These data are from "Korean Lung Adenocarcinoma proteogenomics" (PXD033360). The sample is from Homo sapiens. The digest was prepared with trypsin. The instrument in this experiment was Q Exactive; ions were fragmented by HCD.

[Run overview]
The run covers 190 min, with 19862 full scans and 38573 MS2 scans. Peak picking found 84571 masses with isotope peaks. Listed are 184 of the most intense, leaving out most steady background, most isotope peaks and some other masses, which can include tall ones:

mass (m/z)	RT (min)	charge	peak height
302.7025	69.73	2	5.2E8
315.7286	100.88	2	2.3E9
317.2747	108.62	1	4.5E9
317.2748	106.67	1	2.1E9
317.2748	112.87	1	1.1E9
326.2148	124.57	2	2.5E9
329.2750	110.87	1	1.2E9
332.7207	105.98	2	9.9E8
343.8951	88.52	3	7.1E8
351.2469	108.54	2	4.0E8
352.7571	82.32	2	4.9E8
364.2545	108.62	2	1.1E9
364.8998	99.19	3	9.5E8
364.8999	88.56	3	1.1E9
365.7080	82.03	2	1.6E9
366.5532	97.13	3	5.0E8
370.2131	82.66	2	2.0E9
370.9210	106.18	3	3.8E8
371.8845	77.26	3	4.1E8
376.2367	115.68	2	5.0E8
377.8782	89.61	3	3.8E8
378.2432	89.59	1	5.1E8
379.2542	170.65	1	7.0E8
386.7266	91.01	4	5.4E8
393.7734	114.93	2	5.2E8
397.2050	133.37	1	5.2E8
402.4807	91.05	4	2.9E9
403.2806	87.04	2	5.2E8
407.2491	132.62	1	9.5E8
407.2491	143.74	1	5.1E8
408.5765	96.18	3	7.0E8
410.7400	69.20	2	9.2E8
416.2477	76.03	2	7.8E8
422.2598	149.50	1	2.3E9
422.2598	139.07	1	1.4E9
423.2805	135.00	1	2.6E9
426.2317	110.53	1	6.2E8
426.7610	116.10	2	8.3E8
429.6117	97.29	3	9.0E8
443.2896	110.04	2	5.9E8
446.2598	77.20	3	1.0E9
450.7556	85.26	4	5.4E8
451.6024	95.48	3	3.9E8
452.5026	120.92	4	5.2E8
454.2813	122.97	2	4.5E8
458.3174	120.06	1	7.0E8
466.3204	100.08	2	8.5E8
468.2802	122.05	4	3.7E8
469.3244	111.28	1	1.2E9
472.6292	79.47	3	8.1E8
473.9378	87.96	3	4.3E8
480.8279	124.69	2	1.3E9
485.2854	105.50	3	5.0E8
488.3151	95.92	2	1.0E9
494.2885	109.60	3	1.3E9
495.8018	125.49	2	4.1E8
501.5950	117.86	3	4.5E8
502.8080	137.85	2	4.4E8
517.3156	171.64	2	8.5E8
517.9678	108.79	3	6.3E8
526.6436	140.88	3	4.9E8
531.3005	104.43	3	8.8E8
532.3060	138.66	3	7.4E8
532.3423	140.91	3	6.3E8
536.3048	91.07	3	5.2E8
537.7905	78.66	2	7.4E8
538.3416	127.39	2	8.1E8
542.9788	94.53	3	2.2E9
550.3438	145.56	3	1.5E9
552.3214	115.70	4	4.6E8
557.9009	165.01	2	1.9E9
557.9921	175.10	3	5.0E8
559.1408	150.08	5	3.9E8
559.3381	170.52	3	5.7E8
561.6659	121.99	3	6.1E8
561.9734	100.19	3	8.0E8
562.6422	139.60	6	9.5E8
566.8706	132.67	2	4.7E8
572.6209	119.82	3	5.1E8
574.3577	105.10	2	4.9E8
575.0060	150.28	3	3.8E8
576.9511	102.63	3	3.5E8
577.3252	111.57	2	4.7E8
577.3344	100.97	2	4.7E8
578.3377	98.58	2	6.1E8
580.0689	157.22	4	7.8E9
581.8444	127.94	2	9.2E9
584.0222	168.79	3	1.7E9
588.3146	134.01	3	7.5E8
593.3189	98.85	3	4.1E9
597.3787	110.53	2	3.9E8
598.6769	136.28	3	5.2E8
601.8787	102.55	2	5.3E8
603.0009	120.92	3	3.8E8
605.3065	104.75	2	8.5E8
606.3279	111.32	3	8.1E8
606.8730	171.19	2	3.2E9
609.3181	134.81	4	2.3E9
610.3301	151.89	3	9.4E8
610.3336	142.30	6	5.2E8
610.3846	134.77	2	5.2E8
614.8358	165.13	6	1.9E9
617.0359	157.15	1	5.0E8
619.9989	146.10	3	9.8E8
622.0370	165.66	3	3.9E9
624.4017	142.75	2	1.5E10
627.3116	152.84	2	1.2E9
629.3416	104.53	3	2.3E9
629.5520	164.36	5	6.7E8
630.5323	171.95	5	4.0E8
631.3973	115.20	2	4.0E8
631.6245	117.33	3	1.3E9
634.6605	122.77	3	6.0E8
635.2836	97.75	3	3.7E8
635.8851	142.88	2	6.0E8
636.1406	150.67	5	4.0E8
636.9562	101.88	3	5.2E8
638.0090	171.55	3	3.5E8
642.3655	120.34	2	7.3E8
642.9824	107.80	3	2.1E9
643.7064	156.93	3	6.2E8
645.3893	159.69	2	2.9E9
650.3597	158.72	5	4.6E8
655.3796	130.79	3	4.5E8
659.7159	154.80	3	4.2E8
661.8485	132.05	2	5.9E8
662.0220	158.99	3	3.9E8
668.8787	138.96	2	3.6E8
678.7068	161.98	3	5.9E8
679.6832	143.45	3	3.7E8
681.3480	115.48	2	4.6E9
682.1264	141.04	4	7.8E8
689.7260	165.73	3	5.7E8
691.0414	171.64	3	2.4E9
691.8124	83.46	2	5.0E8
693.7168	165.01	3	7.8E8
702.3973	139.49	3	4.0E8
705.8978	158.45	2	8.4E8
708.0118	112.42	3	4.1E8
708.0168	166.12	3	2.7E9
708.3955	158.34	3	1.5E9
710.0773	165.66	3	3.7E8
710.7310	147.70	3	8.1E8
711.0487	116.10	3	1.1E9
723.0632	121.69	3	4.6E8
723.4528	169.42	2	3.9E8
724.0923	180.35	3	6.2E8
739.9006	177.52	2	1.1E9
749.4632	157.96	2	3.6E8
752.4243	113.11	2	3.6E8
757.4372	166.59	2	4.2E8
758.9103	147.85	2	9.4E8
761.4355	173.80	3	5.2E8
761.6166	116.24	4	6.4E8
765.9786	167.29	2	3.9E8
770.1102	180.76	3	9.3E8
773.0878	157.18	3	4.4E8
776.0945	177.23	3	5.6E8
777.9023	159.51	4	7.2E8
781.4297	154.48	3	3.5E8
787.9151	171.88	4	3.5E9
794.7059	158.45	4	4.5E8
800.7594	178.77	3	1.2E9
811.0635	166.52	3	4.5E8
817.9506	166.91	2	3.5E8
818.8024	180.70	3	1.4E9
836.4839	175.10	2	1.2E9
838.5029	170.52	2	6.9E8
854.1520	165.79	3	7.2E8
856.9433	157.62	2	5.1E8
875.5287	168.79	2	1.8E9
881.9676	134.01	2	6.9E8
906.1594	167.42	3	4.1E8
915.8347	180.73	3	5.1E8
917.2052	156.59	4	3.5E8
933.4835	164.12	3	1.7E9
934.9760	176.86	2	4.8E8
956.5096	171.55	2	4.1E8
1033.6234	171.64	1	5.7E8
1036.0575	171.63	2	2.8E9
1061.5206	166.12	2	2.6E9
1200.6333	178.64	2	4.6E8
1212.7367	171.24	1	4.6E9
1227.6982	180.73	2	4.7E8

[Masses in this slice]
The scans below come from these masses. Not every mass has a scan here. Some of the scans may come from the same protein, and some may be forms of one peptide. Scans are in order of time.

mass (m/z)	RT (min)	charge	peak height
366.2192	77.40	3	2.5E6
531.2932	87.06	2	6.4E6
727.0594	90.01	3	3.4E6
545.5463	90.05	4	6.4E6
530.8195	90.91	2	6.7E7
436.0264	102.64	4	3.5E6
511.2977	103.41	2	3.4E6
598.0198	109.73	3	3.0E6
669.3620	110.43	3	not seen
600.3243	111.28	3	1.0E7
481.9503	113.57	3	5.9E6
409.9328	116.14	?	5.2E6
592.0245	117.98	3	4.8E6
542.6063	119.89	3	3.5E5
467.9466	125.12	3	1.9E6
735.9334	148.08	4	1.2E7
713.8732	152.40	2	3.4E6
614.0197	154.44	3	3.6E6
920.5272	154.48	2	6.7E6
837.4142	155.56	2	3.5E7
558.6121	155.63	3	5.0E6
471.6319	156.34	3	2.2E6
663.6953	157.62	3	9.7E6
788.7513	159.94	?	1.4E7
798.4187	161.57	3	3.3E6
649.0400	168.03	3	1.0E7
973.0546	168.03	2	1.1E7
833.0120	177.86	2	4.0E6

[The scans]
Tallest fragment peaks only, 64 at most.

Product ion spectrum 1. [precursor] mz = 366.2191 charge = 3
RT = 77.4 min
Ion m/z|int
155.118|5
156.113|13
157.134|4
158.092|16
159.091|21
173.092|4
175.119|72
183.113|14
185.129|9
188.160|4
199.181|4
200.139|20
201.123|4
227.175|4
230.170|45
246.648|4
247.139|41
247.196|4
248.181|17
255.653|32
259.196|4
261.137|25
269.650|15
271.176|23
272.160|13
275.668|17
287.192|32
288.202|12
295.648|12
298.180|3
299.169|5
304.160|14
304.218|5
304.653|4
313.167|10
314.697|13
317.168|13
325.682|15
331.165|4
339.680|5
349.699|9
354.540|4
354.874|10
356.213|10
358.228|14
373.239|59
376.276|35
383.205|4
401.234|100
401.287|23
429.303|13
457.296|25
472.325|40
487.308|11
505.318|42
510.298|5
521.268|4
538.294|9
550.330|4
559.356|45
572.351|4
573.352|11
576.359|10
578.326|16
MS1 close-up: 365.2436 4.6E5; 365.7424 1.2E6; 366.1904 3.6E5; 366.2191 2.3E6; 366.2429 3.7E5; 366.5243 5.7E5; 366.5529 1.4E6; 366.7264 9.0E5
Proposed peptide: [+229.1629]-GNHSALLR
Match probability: 99%
Protein: ABI gene family member 3 (ABI3, Q9P2A4)
Marked peaks:
b2 401.23
y1 175.12
a2 373.24
y5 559.36
tag ion 230.17
y4 472.33
b1 287.19
b3-NH3++ 261.14
y2-NH3 271.18
y3 401.29
y1-NH3 158.09
b3++ 269.65
b4-H2O++ 304.16
internal SAL 272.16
y2 288.20
b4++ 313.17
b3 538.29
internal AL 185.13
a3 510.30
b5-H2O++ 339.68
a1 259.20
internal LL-CO 199.18
internal AL-CO 157.13
internal LL 227.18
b4-NH3++ 304.65
b3-NH3 521.27

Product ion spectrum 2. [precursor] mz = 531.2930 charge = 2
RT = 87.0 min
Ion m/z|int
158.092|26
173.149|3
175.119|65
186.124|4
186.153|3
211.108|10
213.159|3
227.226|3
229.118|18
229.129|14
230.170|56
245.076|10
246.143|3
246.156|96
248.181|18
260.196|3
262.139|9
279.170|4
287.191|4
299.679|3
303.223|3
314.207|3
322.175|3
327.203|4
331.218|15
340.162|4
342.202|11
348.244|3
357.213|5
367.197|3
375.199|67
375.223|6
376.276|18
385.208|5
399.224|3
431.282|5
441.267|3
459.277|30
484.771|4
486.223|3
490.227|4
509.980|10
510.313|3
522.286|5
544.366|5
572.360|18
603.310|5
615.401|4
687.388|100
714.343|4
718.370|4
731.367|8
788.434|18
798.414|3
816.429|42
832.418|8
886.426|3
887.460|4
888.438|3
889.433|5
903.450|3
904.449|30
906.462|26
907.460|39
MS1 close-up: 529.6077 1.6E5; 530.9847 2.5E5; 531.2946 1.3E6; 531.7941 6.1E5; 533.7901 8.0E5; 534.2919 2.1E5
Proposed peptide: [+229.1629]-TQLDEAR
Match probability: 99%
Protein: E3 ubiquitin-protein ligase BRE1B (RNF40, O75150)
Marked peaks:
b4 687.39
y2 246.16
y3 375.20
y1 175.12
tag ion 230.17
b5 816.43
b2 459.28
y1-NH3 158.09
internal LD 229.12
b3 572.36
a5 788.43
b1 331.22
y2-NH3 229.13
internal DE 245.08
y6 731.37
y5 603.31
a2 431.28
a3 544.37
parent-H2O++ 522.29
y4 490.23
b6 887.46
y6-NH3 714.34
a1 303.22
b2-H2O 441.27
b5-H2O 798.41
internal QLDE 486.22

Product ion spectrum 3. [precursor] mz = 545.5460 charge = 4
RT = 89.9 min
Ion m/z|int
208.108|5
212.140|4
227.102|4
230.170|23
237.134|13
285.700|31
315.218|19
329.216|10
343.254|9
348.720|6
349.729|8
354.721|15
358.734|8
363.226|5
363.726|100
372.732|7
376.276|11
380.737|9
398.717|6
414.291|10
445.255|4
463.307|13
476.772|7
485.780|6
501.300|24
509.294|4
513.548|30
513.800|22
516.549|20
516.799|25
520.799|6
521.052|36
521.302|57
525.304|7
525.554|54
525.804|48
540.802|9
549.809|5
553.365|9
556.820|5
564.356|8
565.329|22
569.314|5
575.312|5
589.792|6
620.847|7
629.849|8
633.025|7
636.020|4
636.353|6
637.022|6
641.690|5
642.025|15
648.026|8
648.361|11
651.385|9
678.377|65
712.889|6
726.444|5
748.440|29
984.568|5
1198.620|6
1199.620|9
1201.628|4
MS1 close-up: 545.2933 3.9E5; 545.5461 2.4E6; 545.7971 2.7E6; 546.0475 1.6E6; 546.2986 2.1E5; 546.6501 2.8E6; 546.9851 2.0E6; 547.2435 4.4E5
Proposed peptide: [+229.1629]-LARSS[+79.9663]PEQPRPSTSK[+229.1629]
Match probability: 98%
Protein: Protein PML (PML, P29590)
Marked peaks:
b5-H3PO4++ 363.73
y10++ 678.38
parent-H3PO4++++ iso1 521.30
parent-H3PO4++++ 521.05
b3++ 285.70
y5 748.44
y7++ 501.30
tag ion 230.17
y8++ 565.33
y2 463.31
y1 376.28
b4++ 329.22
b2 414.29
y4 651.39
b3-NH3 553.37
b8-H3PO4++ 540.80
b1 343.25
y3 564.36
y9++ 629.85
y9-H2O++ 620.85
b7-H3PO4++ 476.77
y11-H3PO4++ 712.89
b8++ 589.79
b5-H3PO4 726.44
y7-NH3 984.57
y8-NH3++ 556.82
internal PE 227.10

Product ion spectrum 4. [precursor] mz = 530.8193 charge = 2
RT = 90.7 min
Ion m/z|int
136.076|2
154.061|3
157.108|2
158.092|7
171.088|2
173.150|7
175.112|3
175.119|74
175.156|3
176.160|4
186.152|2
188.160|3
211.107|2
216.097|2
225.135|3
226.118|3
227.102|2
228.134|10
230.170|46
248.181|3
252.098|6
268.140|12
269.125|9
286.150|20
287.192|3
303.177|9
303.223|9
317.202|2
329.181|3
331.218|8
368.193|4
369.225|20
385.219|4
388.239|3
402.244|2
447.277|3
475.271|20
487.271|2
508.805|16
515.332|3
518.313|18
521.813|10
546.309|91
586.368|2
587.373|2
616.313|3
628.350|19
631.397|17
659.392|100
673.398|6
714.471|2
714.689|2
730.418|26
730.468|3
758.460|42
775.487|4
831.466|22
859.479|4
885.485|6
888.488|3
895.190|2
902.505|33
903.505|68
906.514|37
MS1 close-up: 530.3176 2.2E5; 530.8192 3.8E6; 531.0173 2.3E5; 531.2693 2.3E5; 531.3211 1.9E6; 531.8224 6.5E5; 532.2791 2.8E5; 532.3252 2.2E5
Proposed peptide: [+229.1629]-TGSALVQR
Match probability: 99%
Protein: Protein PML (PML, P29590)
Marked peaks:
b5 659.39
b4 546.31
y1 175.12
tag ion 230.17
b6 758.46
y7 730.42
y2-NH3 286.15
b3 475.27
a4 518.31
a5 631.40
internal VQ 228.13
parent-H2O++ 521.81
y2 303.18
a1 303.22
b1 331.22
y1-NH3 158.09
y6 673.40
y3-NH3 385.22
b2 388.24
a6 730.47
a3 447.28
y4 515.33
internal GSAL 329.18
y5 586.37
internal GSA 216.10
y1-H2O 157.11
y3 402.24

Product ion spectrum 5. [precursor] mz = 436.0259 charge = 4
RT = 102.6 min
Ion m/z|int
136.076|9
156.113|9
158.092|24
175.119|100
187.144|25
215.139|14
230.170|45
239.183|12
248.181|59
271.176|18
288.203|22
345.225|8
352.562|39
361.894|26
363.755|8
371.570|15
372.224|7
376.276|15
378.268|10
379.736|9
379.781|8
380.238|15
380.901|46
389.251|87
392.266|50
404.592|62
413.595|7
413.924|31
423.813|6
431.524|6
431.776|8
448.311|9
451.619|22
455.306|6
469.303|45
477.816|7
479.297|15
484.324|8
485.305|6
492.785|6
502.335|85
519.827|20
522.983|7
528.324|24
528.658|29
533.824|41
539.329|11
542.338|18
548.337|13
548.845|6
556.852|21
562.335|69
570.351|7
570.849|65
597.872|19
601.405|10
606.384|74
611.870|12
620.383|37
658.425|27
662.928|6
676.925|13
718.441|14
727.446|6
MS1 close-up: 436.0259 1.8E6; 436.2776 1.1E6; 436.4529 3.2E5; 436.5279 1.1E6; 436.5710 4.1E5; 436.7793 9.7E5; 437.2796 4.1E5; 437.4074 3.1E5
Proposed peptide: [+229.1629]-RK[+229.1629]GPGEGVLTLR
Match probability: 99%
Protein: Epidermal growth factor receptor kinase substrate 8 (EPS8, Q12929)
Marked peaks:
y1 175.12
y3 389.25
y4 502.34
b7-NH3++ 562.34
b7++ 570.85
b3-NH3++ 392.27
b7+++ 380.90
tag ion 230.17
b5-NH3++ 469.30
b6-NH3++ 533.82
b8++ 620.38
b8+++ 413.92
y6 658.43
b6+++ 361.89
internal LT-CO 187.14
y1-NH3 158.09
b9+++ 451.62
y2 288.20
y2-NH3 271.18
b6++ 542.34
internal LT 215.14
b10-H2O++ 718.44
b9++ 676.93
b8-NH3++ 611.87
y5 601.41
y4-H2O 484.32
b2-NH3++ 363.76
parent-H2O++++ iso1 431.78
y3-NH3 372.22
b5++ 477.82
b10+++ 485.31
parent-H2O++++ 431.52
b10++ 727.45

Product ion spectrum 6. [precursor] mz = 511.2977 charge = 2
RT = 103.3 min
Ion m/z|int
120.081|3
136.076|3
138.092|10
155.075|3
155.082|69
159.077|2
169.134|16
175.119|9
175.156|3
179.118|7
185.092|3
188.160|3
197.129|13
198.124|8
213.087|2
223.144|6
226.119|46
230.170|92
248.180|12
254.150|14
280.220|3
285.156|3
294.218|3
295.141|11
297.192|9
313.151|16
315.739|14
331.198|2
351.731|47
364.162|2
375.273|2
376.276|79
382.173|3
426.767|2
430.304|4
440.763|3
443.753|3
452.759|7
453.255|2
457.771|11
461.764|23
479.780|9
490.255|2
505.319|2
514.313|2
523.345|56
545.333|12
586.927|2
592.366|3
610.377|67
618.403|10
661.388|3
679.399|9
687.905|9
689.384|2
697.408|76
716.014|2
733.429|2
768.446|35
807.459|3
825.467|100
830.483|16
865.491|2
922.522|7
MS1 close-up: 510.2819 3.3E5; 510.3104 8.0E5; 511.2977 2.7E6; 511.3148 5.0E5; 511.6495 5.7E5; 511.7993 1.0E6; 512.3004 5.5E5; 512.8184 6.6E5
Proposed peptide: VPGASSFK[+229.1629]
Match probability: 99%
Protein: Protein PML (PML, P29590)
Marked peaks:
y6 825.47
tag ion 230.17
y1 376.28
y4 697.41
internal PG 155.08
y3 610.38
y2 523.35
internal PGA 226.12
y5 768.45
y7++ 461.76
a2 169.13
internal PGAS 313.15
b3 254.15
b2 197.13
y4-H2O 679.40
b2-H2O 179.12
y7-H2O++ 452.76
y7 922.52
immonium F 120.08
y6-H2O 807.46
y3-H2O 592.37
y7-NH3++ 453.26
internal AS 159.08

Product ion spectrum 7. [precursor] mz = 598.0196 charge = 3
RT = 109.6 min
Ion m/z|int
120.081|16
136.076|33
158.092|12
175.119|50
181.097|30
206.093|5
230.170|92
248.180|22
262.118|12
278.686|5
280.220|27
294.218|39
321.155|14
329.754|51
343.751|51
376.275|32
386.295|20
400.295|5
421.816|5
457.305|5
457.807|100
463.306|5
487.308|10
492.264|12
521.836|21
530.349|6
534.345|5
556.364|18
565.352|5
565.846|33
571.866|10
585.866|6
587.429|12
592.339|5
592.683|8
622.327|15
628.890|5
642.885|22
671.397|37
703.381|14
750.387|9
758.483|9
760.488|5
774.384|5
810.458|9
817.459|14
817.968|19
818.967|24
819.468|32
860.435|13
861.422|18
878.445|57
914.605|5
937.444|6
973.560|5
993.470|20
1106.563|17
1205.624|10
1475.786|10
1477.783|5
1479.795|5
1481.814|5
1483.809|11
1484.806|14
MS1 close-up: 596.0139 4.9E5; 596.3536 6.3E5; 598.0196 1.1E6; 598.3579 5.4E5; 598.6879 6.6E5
Proposed peptide: [+229.1629]-K[+229.1629]VIDQQNGLYR
Match probability: 99%
Protein: Replication protein A 70 kDa DNA-binding subunit (RPA1, P27694)
Marked peaks:
b4++ 457.81
tag ion 230.17
y7 878.45
b2++ 343.75
y1 175.12
b1++ 294.22
b8++ 671.40
immonium Y 136.08
b7++ 642.89
b5++ 521.84
y8 993.47
y7-NH3 861.42
y9 1106.56
y5 622.33
y2-NH3 321.16
b1 587.43
y1-NH3 158.09
y10 1205.62
y6 750.39
b6++ 585.87
parent-NH3+++ 592.34
b3++ 400.30
b4 914.61

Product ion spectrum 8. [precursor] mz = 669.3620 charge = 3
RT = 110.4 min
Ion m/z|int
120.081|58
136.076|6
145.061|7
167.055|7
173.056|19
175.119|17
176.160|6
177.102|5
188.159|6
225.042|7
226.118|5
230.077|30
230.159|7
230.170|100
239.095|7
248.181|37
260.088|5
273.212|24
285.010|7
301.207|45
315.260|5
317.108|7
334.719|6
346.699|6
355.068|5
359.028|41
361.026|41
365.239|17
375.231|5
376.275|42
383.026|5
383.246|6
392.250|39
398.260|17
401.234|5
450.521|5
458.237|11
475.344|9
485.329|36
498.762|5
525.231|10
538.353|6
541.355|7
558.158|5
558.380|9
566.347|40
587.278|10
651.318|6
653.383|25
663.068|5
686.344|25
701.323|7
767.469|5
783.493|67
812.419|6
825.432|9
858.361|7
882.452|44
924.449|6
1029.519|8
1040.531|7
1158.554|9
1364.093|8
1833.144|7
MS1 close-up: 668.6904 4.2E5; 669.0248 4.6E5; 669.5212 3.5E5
Proposed peptide: [+229.1629]-APPASGDGFEPQM[+15.9949]VK[+229.1629] as its M+1 isotope
Match probability: 85%
Other contenders: [+229.1629]-APPASGDGFEP[+15.9949]QMVK[+229.1629] as its M+1 isotope, probability 5%
Same sequence; the site is what is uncertain.
Protein: Trafficking protein particle complex subunit 12 (TRAPPC12, Q8WVT3)
Marked peaks (best match):
tag ion 230.17
y5-CH4SO 783.49
immonium F 120.08
b1 301.21
b8 882.45
y1 376.28
b4 566.35
internal GDG 230.08
b5 653.38
a1 273.21
b2 398.26
internal PPASGD 525.23
y3-CH4SO 558.38
b7 825.43
y2 475.34
b10 1158.55
b9 1029.52
internal SGDG 317.11
a4 538.35
internal SGD 260.09

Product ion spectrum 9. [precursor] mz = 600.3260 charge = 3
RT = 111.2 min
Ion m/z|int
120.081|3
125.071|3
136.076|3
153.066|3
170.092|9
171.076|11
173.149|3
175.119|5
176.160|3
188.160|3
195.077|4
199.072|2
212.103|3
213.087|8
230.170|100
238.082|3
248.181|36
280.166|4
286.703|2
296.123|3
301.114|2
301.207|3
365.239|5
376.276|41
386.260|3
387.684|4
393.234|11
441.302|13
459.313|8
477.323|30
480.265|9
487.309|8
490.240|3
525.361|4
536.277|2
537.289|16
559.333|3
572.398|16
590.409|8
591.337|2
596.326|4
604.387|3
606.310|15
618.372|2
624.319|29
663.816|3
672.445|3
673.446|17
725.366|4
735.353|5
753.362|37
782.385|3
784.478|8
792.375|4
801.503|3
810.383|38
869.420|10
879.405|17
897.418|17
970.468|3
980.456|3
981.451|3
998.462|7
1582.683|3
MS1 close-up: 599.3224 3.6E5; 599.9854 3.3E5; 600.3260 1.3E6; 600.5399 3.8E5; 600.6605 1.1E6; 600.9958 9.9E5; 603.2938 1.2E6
Proposed peptide: no confident match

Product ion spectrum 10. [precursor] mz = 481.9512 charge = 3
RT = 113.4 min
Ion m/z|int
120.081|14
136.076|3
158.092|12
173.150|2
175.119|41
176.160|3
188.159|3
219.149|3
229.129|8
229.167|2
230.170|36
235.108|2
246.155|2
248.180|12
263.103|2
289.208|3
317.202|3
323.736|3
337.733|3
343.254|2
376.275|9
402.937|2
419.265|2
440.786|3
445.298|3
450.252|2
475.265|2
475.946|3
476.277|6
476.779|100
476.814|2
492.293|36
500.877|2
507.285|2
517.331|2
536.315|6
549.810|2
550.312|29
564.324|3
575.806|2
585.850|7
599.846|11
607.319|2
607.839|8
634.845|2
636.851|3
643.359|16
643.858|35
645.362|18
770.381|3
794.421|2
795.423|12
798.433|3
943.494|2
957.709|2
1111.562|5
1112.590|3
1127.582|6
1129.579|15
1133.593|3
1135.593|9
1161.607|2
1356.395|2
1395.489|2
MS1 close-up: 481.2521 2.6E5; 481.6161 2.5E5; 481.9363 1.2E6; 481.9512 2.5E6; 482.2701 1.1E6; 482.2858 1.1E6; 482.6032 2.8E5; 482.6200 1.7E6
Proposed peptide: [+229.1629]-SK[+229.1629]YDFVAR
Match probability: 99%
Protein: Epidermal growth factor receptor kinase substrate 8 (EPS8, Q12929)
Marked peaks:
b4++ 476.78
y1 175.12
y4 492.29
tag ion 230.17
b5++ 550.31
immonium F 120.08
y1-NH3 158.09
b6++ 599.85
y2-NH3 229.13
parent-NH3+++ 476.28
b2++ 337.73
y6 770.38
y7++ 564.32
immonium Y 136.08
a1 289.21
b1 317.20
parent-H2O+++ 475.95
y2 246.16
internal DF 263.10
b3++ 419.27
y4-NH3 475.27
internal DF-CO 235.11
y5 607.32

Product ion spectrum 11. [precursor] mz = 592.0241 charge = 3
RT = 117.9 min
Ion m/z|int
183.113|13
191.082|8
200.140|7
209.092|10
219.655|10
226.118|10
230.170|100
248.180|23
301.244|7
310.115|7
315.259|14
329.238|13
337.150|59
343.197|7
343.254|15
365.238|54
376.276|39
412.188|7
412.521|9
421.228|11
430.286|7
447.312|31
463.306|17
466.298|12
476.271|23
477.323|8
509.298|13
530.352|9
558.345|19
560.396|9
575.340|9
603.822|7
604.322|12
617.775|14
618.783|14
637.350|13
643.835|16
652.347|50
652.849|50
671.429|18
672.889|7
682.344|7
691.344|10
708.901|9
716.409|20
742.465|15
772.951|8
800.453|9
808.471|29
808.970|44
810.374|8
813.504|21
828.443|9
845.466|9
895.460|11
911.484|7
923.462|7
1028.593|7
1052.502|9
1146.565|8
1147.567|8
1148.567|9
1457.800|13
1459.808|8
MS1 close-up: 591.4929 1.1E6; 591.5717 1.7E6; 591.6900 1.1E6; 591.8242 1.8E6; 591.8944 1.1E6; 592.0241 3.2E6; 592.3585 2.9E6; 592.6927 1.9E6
Proposed peptide: [+229.1629]-ISQLAAVNRESK[+229.1629]
Match probability: 99%
Protein: Protein PML (PML, P29590)
Marked peaks:
tag ion 230.17
y1 376.28
b6 813.50
y11++ 716.41
b3 558.35
b4 671.43
y2 463.31
b1 343.25
b5 742.47
a1 315.26
a3 530.35
y5-NH3 845.47
b2 430.29
y10++ 672.89

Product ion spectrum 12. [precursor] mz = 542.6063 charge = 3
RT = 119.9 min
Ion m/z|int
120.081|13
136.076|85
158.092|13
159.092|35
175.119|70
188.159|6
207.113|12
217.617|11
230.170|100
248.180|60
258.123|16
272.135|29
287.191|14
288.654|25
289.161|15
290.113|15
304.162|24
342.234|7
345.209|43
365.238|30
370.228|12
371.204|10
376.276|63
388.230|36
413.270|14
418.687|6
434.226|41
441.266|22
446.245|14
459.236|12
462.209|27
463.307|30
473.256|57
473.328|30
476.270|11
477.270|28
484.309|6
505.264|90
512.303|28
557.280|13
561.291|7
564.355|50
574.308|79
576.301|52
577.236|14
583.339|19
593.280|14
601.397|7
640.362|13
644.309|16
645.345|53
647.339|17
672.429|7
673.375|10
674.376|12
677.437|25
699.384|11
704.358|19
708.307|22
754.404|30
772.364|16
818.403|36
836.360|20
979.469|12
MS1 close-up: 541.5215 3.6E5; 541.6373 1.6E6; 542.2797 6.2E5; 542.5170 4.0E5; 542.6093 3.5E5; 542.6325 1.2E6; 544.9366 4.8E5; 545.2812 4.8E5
Proposed peptide: [+229.1629]-GM[+15.9949]AAAGNYAWVNR
Match probability: 99%
Protein: RNA-splicing ligase RtcB homolog (RTCB, Q9Y3I0)
Marked peaks:
tag ion 230.17
b3 505.26
immonium Y 136.08
y4 574.31
y1 175.12
y5 645.35
b4 576.30
b2 434.23
b7 818.40
y3 388.23
immonium W 159.09
b7-CH4SO 754.40
y2-NH3 272.14
b4-CH4SO 512.30
a3 477.27
b3-CH4SO 441.27
b5-CH4SO 583.34
b6 704.36
b5 647.34
internal AW 258.12
y2 289.16
b1 287.19
y4-NH3 557.28
y1-NH3 158.09
b6-CH4SO 640.36
b2-CH4SO 370.23
y8 979.47
y3-NH3 371.20
Likely also present: [+229.1629]-TDM[+15.9949]DQIITSK[+229.1629], charge 3, m/z 542.63; its peaks: y1 376.28, b2 446.25, y2 463.31, y3 564.36, b3 593.28, y4 677.44, b4 708.31, b5 836.36

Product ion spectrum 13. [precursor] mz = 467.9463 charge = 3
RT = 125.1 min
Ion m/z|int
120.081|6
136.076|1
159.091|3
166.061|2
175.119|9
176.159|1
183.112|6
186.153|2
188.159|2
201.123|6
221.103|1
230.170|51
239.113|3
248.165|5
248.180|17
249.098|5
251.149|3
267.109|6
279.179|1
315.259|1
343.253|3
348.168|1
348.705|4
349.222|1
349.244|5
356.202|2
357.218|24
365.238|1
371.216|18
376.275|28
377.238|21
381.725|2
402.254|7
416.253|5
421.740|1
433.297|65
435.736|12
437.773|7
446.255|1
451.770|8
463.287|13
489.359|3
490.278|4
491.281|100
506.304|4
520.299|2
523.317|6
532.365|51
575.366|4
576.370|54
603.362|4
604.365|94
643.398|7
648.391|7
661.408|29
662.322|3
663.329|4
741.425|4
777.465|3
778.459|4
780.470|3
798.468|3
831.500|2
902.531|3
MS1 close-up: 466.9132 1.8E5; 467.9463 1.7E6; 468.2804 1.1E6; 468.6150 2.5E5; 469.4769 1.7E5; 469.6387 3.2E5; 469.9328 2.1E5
Proposed peptide: [+229.1629]-FNLHEVGK[+229.1629]
Match probability: 99%
Protein: Glyoxalase domain-containing protein 5 (GLOD5, A6NK44)
Marked peaks:
b2 491.28
b3 604.37
y2 433.30
a3 576.37
y3 532.37
tag ion 230.17
y4 661.41
y1 376.28
b1 377.24
b4++ 371.22
a2 463.29
b5++ 435.74
y4-H2O 643.40
immonium F 120.08
internal HE 267.11
a1 349.24
internal HE-H2O 249.10
b4 741.43
internal HE-CO 239.11
y5 798.47
internal LH 251.15

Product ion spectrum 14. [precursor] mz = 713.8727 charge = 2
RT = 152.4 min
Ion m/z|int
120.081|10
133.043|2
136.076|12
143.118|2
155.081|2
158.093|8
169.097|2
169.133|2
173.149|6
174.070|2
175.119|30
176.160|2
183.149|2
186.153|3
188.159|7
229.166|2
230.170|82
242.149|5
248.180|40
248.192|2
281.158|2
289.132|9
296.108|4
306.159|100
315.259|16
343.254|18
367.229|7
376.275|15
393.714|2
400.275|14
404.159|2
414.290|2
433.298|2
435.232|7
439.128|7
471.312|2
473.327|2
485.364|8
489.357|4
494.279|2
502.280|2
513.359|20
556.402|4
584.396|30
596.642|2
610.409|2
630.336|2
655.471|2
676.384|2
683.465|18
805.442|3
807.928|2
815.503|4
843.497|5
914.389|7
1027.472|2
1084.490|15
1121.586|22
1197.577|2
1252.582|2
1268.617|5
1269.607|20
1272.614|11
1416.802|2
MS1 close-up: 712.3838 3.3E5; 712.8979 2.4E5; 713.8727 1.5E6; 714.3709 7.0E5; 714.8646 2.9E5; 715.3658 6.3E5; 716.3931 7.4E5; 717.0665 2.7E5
Proposed peptide: [+229.1629]-IGLAVC[+57.0215]YDMR
Match probability: 99%
Protein: Deaminated glutathione amidase (NIT1, Q86X76)
Marked peaks:
y2 306.16
tag ion 230.17
b4 584.40
y1 175.12
b8 1121.59
b3 513.36
b1 343.25
b5 683.47
a1 315.26
y9 1084.49
b2 400.28
immonium Y 136.08
y2-NH3 289.13
a3 485.36
y1-NH3 158.09
y7 914.39
internal C[+57.0215]YD 439.13
internal GLA 242.15
b6 843.50
a4 556.40
a6 815.50
immonium C(cam) 133.04
y8 1027.47
a5 655.47
y3-NH3 404.16

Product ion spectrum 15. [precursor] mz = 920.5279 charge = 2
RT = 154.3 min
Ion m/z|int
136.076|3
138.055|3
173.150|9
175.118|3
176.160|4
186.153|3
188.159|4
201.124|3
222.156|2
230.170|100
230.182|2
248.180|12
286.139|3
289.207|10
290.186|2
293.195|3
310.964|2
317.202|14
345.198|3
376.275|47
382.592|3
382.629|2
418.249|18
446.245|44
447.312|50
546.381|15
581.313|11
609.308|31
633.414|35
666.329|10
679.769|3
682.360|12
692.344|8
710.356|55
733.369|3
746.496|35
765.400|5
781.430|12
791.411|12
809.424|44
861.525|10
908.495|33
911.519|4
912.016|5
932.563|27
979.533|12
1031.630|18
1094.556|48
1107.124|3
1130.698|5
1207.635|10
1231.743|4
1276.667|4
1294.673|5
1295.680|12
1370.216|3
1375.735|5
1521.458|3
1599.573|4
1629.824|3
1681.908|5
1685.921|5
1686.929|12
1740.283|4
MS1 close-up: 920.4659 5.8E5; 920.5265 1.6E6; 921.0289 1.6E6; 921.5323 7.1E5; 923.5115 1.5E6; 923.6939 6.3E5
Proposed peptide: [+229.1629]-SEYTVVADISVAK[+229.1629]
Match probability: 99%
Protein: Alcohol dehydrogenase class-3 (ADH5, P11766)
Marked peaks:
tag ion 230.17
b4 710.36
y2 447.31
b8 1094.56
y1 376.28
b5 809.42
b2 446.25
y4 633.41
y5 746.50
b6 908.50
b3 609.31
y7 932.56
y8 1031.63
a2 418.25
y3 546.38
b1 317.20
a5 781.43
b5-H2O 791.41
b7 979.53
a4 682.36
a3 581.31
b9 1207.64
a1 289.21
y6 861.53
b4-H2O 692.34
y9 1130.70
parent-NH3++ 912.02
b10 1294.67
b11-H2O 1375.74
b10-H2O 1276.67
y10 1231.74
parent-H2O++ 911.52
internal TV 201.12
internal VAD 286.14
immonium Y 136.08

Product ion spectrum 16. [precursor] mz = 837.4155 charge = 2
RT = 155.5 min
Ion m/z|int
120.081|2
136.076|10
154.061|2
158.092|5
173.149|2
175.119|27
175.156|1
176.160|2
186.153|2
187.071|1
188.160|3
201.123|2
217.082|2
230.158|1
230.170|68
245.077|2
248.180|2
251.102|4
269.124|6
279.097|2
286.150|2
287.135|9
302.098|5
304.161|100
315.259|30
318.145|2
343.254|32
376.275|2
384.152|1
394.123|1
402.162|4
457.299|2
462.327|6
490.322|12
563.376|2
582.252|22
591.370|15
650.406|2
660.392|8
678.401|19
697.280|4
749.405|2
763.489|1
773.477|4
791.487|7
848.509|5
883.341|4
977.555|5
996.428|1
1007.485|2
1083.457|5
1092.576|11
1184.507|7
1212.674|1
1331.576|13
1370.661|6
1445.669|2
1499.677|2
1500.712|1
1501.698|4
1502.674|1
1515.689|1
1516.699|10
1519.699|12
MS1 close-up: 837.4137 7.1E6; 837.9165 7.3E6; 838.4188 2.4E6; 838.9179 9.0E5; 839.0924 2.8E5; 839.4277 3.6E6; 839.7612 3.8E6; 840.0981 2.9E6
Proposed peptide: [+229.1629]-IFTSIGEDYDER
Match probability: 99%
Protein: Prohibitin 1 (PHB1, P35232)
Marked peaks:
y2 304.16
tag ion 230.17
b1 343.25
a1 315.26
y1 175.12
y4 582.25
b4 678.40
b3 591.37
y11 1331.58
b2 490.32
b8 1092.58
immonium Y 136.08
y2-NH3 287.14
b4-H2O 660.39
y10 1184.51
b5 791.49
a2 462.33
b10 1370.66
y9 1083.46
internal GED 302.10
y1-NH3 158.09
b7 977.56
b6 848.51
y7 883.34
internal DY-CO 251.10
b5-H2O 773.48
y3-NH3 402.16
y5 697.28
y2-H2O 286.15
a3 563.38
internal ED 245.08
internal SI 201.12
immonium F 120.08
a4 650.41
internal ED-CO 217.08
internal DY 279.10
y8 996.43
a5 763.49
internal GE 187.07
internal DYD 394.12

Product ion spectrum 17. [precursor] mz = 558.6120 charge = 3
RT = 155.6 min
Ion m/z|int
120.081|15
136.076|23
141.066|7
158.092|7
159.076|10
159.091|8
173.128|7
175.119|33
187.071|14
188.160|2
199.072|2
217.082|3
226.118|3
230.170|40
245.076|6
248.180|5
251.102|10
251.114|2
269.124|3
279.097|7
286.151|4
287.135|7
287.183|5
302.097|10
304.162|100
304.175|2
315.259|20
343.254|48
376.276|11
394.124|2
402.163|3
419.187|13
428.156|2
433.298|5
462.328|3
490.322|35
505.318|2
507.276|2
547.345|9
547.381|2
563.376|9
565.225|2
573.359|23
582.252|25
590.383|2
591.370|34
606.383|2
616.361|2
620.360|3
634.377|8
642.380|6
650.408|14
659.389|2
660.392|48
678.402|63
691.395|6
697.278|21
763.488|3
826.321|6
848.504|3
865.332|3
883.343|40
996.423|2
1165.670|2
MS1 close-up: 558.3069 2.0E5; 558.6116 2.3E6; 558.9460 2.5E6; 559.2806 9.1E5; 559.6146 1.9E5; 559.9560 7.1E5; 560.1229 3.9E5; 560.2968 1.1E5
The same neutral mass as scan 16, in a different charge state and at about the same time. Shared peaks include scan 16's b4, b6, y1, y2, y4, y5, y7 and y8.
Proposed peptide: [+229.1629]-IFTSIGEDYDER
Match probability: 99%
Protein: Prohibitin 1 (PHB1, P35232)
Marked peaks:
y2 304.16
b4 678.40
b1 343.25
b4-H2O 660.39
tag ion 230.17
y7 883.34
b2 490.32
b3 591.37
y1 175.12
y4 582.25
immonium Y 136.08
b3-H2O 573.36
y5 697.28
a1 315.26
immonium F 120.08
internal GE 187.07
a4 650.41
y3 419.19
internal GE-CO 159.08
internal DY-CO 251.10
internal GED 302.10
a3 563.38
y1-NH3 158.09
y2-NH3 287.14
internal DY 279.10
internal ED 245.08
y6 826.32
y2-H2O 286.15
internal ED-CO 217.08
a2 462.33
y3-NH3 402.16
b6 848.50
y7-H2O 865.33
y4-NH3 565.23
y8 996.42
internal DYD 394.12

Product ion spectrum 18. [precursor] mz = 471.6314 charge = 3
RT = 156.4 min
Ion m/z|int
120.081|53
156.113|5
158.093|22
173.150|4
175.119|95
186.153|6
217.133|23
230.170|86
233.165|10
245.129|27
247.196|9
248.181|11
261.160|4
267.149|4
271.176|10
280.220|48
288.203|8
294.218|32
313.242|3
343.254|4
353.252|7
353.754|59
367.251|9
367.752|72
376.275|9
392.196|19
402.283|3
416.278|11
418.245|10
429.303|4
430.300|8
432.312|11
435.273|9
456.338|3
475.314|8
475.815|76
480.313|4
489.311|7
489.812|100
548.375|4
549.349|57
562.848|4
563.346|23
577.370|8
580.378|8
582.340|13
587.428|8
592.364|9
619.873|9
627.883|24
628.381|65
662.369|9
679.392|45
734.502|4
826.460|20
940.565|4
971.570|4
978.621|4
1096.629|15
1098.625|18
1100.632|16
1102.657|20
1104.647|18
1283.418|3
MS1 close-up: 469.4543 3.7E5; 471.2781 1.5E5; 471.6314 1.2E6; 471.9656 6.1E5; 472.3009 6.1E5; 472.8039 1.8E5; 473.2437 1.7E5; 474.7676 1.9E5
Proposed peptide: [+229.1629]-K[+229.1629]FPFFLR
Match probability: 99%
Protein: Dedicator of cytokinesis protein 4 (DOCK4, Q8N1I0) (or a close relative)
Marked peaks:
b4++ 489.81
y1 175.12
tag ion 230.17
b2++ 367.75
immonium F 120.08
y5 679.39
b1++ 294.22
internal FP 245.13
b5++ 563.35
internal FP-CO 217.13
y1-NH3 158.09
y6 826.46
internal FPF 392.20
y4 582.34
b3++ 416.28
y2-NH3 271.18
internal FL-CO 233.17
y3-NH3 418.25
y5-NH3 662.37
y3 435.27
y2 288.20
b1 587.43
b2 734.50
b4 978.62
internal FL 261.16

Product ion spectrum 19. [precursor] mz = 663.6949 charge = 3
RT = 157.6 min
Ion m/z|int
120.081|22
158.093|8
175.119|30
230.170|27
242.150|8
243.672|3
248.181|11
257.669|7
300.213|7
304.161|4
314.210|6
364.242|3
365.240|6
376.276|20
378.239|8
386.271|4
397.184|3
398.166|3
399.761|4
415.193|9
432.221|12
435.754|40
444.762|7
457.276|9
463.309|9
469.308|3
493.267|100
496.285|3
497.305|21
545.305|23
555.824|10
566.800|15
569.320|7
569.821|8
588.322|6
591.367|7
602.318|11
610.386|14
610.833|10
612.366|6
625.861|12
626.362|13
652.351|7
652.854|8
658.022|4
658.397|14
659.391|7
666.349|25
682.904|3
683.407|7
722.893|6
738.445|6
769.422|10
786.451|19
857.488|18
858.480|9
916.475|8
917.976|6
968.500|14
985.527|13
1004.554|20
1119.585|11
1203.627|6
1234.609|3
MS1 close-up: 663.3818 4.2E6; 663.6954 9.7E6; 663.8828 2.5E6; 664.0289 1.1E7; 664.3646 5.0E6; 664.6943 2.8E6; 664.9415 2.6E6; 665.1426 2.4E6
Proposed peptide: [+229.1629]-RQLQDDFAQLLQER
Match probability: 99%
Protein: Leucine zipper putative tumor suppressor 2 (LZTS2, Q9BRK4)
Marked peaks:
b6++ 493.27
b5++ 435.75
y1 175.12
tag ion 230.17
b9++ 666.35
y4 545.31
immonium F 120.08
b2-NH3 497.31
y8 1004.55
y6 786.45
y7 857.49
b7++ 566.80
b6-NH3 968.50
b3-NH3 610.39
b6 985.53
y3 432.22
y9 1119.59
b8++ 602.32
y6-NH3 769.42
y3-NH3 415.19
b4++ 378.24
internal QL 242.15
y1-NH3 158.09
b2++ 257.67
b8 1203.63
b3++ 314.21
b4-NH3 738.45
b10++ 722.89
parent-NH3+++ 658.02
y2 304.16
b1 386.27
y10 1234.61

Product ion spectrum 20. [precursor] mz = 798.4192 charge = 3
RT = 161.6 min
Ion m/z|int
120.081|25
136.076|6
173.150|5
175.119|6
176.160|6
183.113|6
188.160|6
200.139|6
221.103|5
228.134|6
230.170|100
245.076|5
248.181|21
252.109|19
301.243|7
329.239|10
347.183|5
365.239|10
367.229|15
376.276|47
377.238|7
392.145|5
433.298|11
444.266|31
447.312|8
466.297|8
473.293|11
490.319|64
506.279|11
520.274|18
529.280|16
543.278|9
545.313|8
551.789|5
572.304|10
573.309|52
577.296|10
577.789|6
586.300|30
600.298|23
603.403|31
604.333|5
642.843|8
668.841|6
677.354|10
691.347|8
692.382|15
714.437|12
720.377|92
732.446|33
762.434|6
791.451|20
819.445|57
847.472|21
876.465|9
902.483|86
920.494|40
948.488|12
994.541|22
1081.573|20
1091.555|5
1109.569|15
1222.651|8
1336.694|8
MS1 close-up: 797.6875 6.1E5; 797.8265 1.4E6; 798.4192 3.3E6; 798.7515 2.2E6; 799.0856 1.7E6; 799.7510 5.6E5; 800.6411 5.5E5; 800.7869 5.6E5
Proposed peptide: [+229.1629]-VDEFVTHNLS[+27.9949]FDEINK[+229.1629]
Match probability: 90%
Protein: Alcohol dehydrogenase class-3 (ADH5, P11766)
Marked peaks:
tag ion 230.17
b4 720.38
b6-H2O 902.48
y2 490.32
b5 819.45
b3 573.31
y1 376.28
b6 920.49
y4 732.45
y3 603.40
b2 444.27
b8++ 586.30
immonium F 120.08
y6 994.54
y5 847.47
a5 791.45
internal HN 252.11
b7-H2O++ 520.27
b7++ 529.28
a4 692.38
y7 1109.57
y4-H2O 714.44
y2-NH3 473.29
b1 329.24
b8-H2O++ 577.30
y9 1336.69
b10-H2O++ 691.35
b9++ 642.84
y8 1222.65
a3 545.31
a1 301.24
internal NL 228.13
b8-NH3++ 577.79
internal NL-CO 200.14
y7-H2O 1091.56
internal DEF 392.15
internal DE 245.08

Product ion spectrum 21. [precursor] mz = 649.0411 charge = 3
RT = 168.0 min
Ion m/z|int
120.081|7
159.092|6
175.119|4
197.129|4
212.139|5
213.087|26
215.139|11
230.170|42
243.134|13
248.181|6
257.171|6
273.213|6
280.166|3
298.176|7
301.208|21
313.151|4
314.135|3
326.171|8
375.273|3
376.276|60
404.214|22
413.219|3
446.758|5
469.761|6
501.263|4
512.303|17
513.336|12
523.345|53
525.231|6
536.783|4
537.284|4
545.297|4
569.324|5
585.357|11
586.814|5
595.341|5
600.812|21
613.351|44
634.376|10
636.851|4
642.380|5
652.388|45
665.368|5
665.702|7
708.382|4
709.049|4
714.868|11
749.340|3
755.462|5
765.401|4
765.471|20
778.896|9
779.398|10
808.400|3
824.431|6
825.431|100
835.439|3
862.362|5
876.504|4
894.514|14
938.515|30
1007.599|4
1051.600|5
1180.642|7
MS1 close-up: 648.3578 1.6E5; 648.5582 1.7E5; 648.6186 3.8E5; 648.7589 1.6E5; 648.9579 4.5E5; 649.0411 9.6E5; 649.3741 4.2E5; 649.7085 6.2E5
Proposed peptide: [+229.1629]-APNTPDILEIEFK[+229.1629]
Match probability: 99%
Protein: Argininosuccinate synthase (ASS1, P00966)
Marked peaks:
b6 825.43
y1 376.28
y2 523.35
y3 652.39
b4 613.35
tag ion 230.17
b7 938.52
internal PD 213.09
b1 301.21
y4 765.47
b3 512.30
y5 894.51
internal LE 243.13
internal LE-CO 215.14
a4 585.36
y3-H2O 634.38
internal PDI 326.17
b9 1180.64
immonium F 120.08
internal PNTPD 525.23
a1 273.21
b8 1051.60
b4-H2O 595.34
internal PNT 313.15
y5-H2O 876.50
y6 1007.60
b6-NH3 808.40
internal TPD 314.14

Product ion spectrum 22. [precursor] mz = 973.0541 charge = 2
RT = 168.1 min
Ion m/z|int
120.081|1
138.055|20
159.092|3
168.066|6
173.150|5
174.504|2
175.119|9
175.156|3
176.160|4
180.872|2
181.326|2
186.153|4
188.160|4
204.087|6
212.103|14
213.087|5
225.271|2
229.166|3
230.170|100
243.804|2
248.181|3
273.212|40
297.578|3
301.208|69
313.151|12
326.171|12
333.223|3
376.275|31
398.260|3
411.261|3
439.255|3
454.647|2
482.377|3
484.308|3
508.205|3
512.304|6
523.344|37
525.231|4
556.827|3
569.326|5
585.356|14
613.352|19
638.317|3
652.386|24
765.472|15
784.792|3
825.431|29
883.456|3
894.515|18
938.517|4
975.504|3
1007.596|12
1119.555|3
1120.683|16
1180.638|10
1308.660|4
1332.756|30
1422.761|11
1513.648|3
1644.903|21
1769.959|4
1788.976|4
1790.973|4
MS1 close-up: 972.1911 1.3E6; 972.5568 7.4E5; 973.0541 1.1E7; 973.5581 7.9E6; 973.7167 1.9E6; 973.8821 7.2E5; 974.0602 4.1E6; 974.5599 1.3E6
The same neutral mass as scan 21, at another charge and at about the same time. The peaks in common include scan 21's b7, b9, y1, y2, y3, y4, y5 and y6.
Proposed peptide: [+229.1629]-APNTPDILEIEFK[+229.1629]
Match probability: 99%
Protein: Argininosuccinate synthase (ASS1, P00966)
Marked peaks:
tag ion 230.17
b1 301.21
a1 273.21
y2 523.34
y1 376.28
y9 1332.76
b6 825.43
y3 652.39
y12 1644.90
b4 613.35
y5 894.52
y7 1120.68
y4 765.47
internal PN 212.10
a4 585.36
y6 1007.60
internal PNT 313.15
internal PDI 326.17
b11 1422.76
b9 1180.64
b3 512.30
internal PD 213.09
internal PNTPD 525.23
b7 938.52
internal PDIL 439.26
b2 398.26
internal PNTPDI 638.32
a3 484.31
immonium F 120.08

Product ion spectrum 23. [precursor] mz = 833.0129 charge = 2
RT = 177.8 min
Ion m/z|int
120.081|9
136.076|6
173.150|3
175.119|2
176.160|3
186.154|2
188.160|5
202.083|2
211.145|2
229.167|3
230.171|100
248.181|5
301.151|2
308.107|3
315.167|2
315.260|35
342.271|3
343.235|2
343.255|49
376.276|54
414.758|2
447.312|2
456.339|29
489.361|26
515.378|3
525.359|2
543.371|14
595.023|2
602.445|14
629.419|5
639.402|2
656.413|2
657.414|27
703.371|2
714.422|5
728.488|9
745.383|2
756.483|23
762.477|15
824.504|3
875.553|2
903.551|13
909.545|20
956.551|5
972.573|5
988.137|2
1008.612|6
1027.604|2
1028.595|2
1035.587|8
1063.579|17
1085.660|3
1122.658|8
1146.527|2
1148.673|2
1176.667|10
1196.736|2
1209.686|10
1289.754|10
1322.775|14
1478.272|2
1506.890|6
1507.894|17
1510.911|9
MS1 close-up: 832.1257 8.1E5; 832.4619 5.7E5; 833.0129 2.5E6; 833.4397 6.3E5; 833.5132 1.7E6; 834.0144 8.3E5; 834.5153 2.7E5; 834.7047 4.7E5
Proposed peptide: [+229.1629]-ILSNVFC[+57.0215]LIK[+229.1629]
Match probability: 99%
Protein: Dedicator of cytokinesis protein 4 (DOCK4, Q8N1I0)
Marked peaks:
tag ion 230.17
y1 376.28
b1 343.26
a1 315.26
b2 456.34
b4 657.41
y2 489.36
b5 756.48
y5 909.55
b7 1063.58
y4 762.48
b3 543.37
y3 602.45
y9 1322.78
b6 903.55
b8 1176.67
y8 1209.69
b9 1289.75
a5 728.49
immonium F 120.08
y7 1122.66
a7 1035.59
y6 1008.61
a4 629.42
parent-NH3++ 824.50
a3 515.38
internal FC[+57.0215] 308.11
a8 1148.67
internal SN 202.08
b3-H2O 525.36
b4-H2O 639.40
a6 875.55
internal SNV 301.15
internal LSN 315.17

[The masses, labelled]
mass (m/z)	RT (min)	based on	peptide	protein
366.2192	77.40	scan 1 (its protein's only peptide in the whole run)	[+229.1629]-GNHSALLR	ABI3 (rests on one peptide)
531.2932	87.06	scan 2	[+229.1629]-TQLDEAR	RNF40
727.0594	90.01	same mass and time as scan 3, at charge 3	[+229.1629]-LARSS[+79.9663]PEQPRPSTSK[+229.1629]	PML
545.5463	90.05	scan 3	[+229.1629]-LARSS[+79.9663]PEQPRPSTSK[+229.1629]	PML
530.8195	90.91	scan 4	[+229.1629]-TGSALVQR	PML
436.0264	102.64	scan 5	[+229.1629]-RK[+229.1629]GPGEGVLTLR	EPS8
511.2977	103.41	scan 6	VPGASSFK[+229.1629]	PML
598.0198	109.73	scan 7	[+229.1629]-K[+229.1629]VIDQQNGLYR	RPA1
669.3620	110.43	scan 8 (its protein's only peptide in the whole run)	[+229.1629]-APPASGDGFEPQM[+15.9949]VK[+229.1629] as its M+1 isotope (site uncertain)	TRAPPC12 (rests on one peptide)
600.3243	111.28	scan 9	no label	-
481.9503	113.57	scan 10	[+229.1629]-SK[+229.1629]YDFVAR	EPS8
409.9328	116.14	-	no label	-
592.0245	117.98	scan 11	[+229.1629]-ISQLAAVNRESK[+229.1629]	PML
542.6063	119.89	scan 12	[+229.1629]-GM[+15.9949]AAAGNYAWVNR	RTCB
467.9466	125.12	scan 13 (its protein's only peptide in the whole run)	[+229.1629]-FNLHEVGK[+229.1629]	GLOD5 (rests on one peptide)
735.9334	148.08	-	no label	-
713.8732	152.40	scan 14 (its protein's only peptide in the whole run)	[+229.1629]-IGLAVC[+57.0215]YDMR	NIT1 (rests on one peptide)
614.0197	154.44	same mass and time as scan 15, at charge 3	[+229.1629]-SEYTVVADISVAK[+229.1629]	ADH5
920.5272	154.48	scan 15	[+229.1629]-SEYTVVADISVAK[+229.1629]	ADH5
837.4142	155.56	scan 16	[+229.1629]-IFTSIGEDYDER	PHB1
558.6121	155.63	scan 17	[+229.1629]-IFTSIGEDYDER	PHB1
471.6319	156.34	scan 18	[+229.1629]-K[+229.1629]FPFFLR	DOCK4 (or a close relative)
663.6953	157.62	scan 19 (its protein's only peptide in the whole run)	[+229.1629]-RQLQDDFAQLLQER	LZTS2 (rests on one peptide)
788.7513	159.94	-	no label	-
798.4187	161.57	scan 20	[+229.1629]-VDEFVTHNLS[+27.9949]FDEINK[+229.1629]	ADH5
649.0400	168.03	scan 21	[+229.1629]-APNTPDILEIEFK[+229.1629]	ASS1
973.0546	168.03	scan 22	[+229.1629]-APNTPDILEIEFK[+229.1629]	ASS1
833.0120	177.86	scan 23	[+229.1629]-ILSNVFC[+57.0215]LIK[+229.1629]	DOCK4

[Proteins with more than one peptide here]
- Scans 3, 4, 6 and 11: 4 peptides of Protein PML (PML, P29590). These scans cover residues 328-335, 501-515, 624-635 and 718-725 of its 882 residues.
- Scans 5 and 10: 2 peptides of Epidermal growth factor receptor kinase substrate 8 (EPS8, Q12929). These scans cover residues 308-319 and 538-545 of its 822 residues.
- Scans 15 and 20: 2 peptides of Alcohol dehydrogenase class-3 (ADH5, P11766). These scans cover residues 147-159 and 342-357 of its 374 residues.
- Scans 18 and 23: 2 peptides of Dedicator of cytokinesis protein 4 (DOCK4, Q8N1I0). These scans cover residues 854-863 and 1325-1331 of its 1966 residues. 1 of the peptides could also come from a close relative.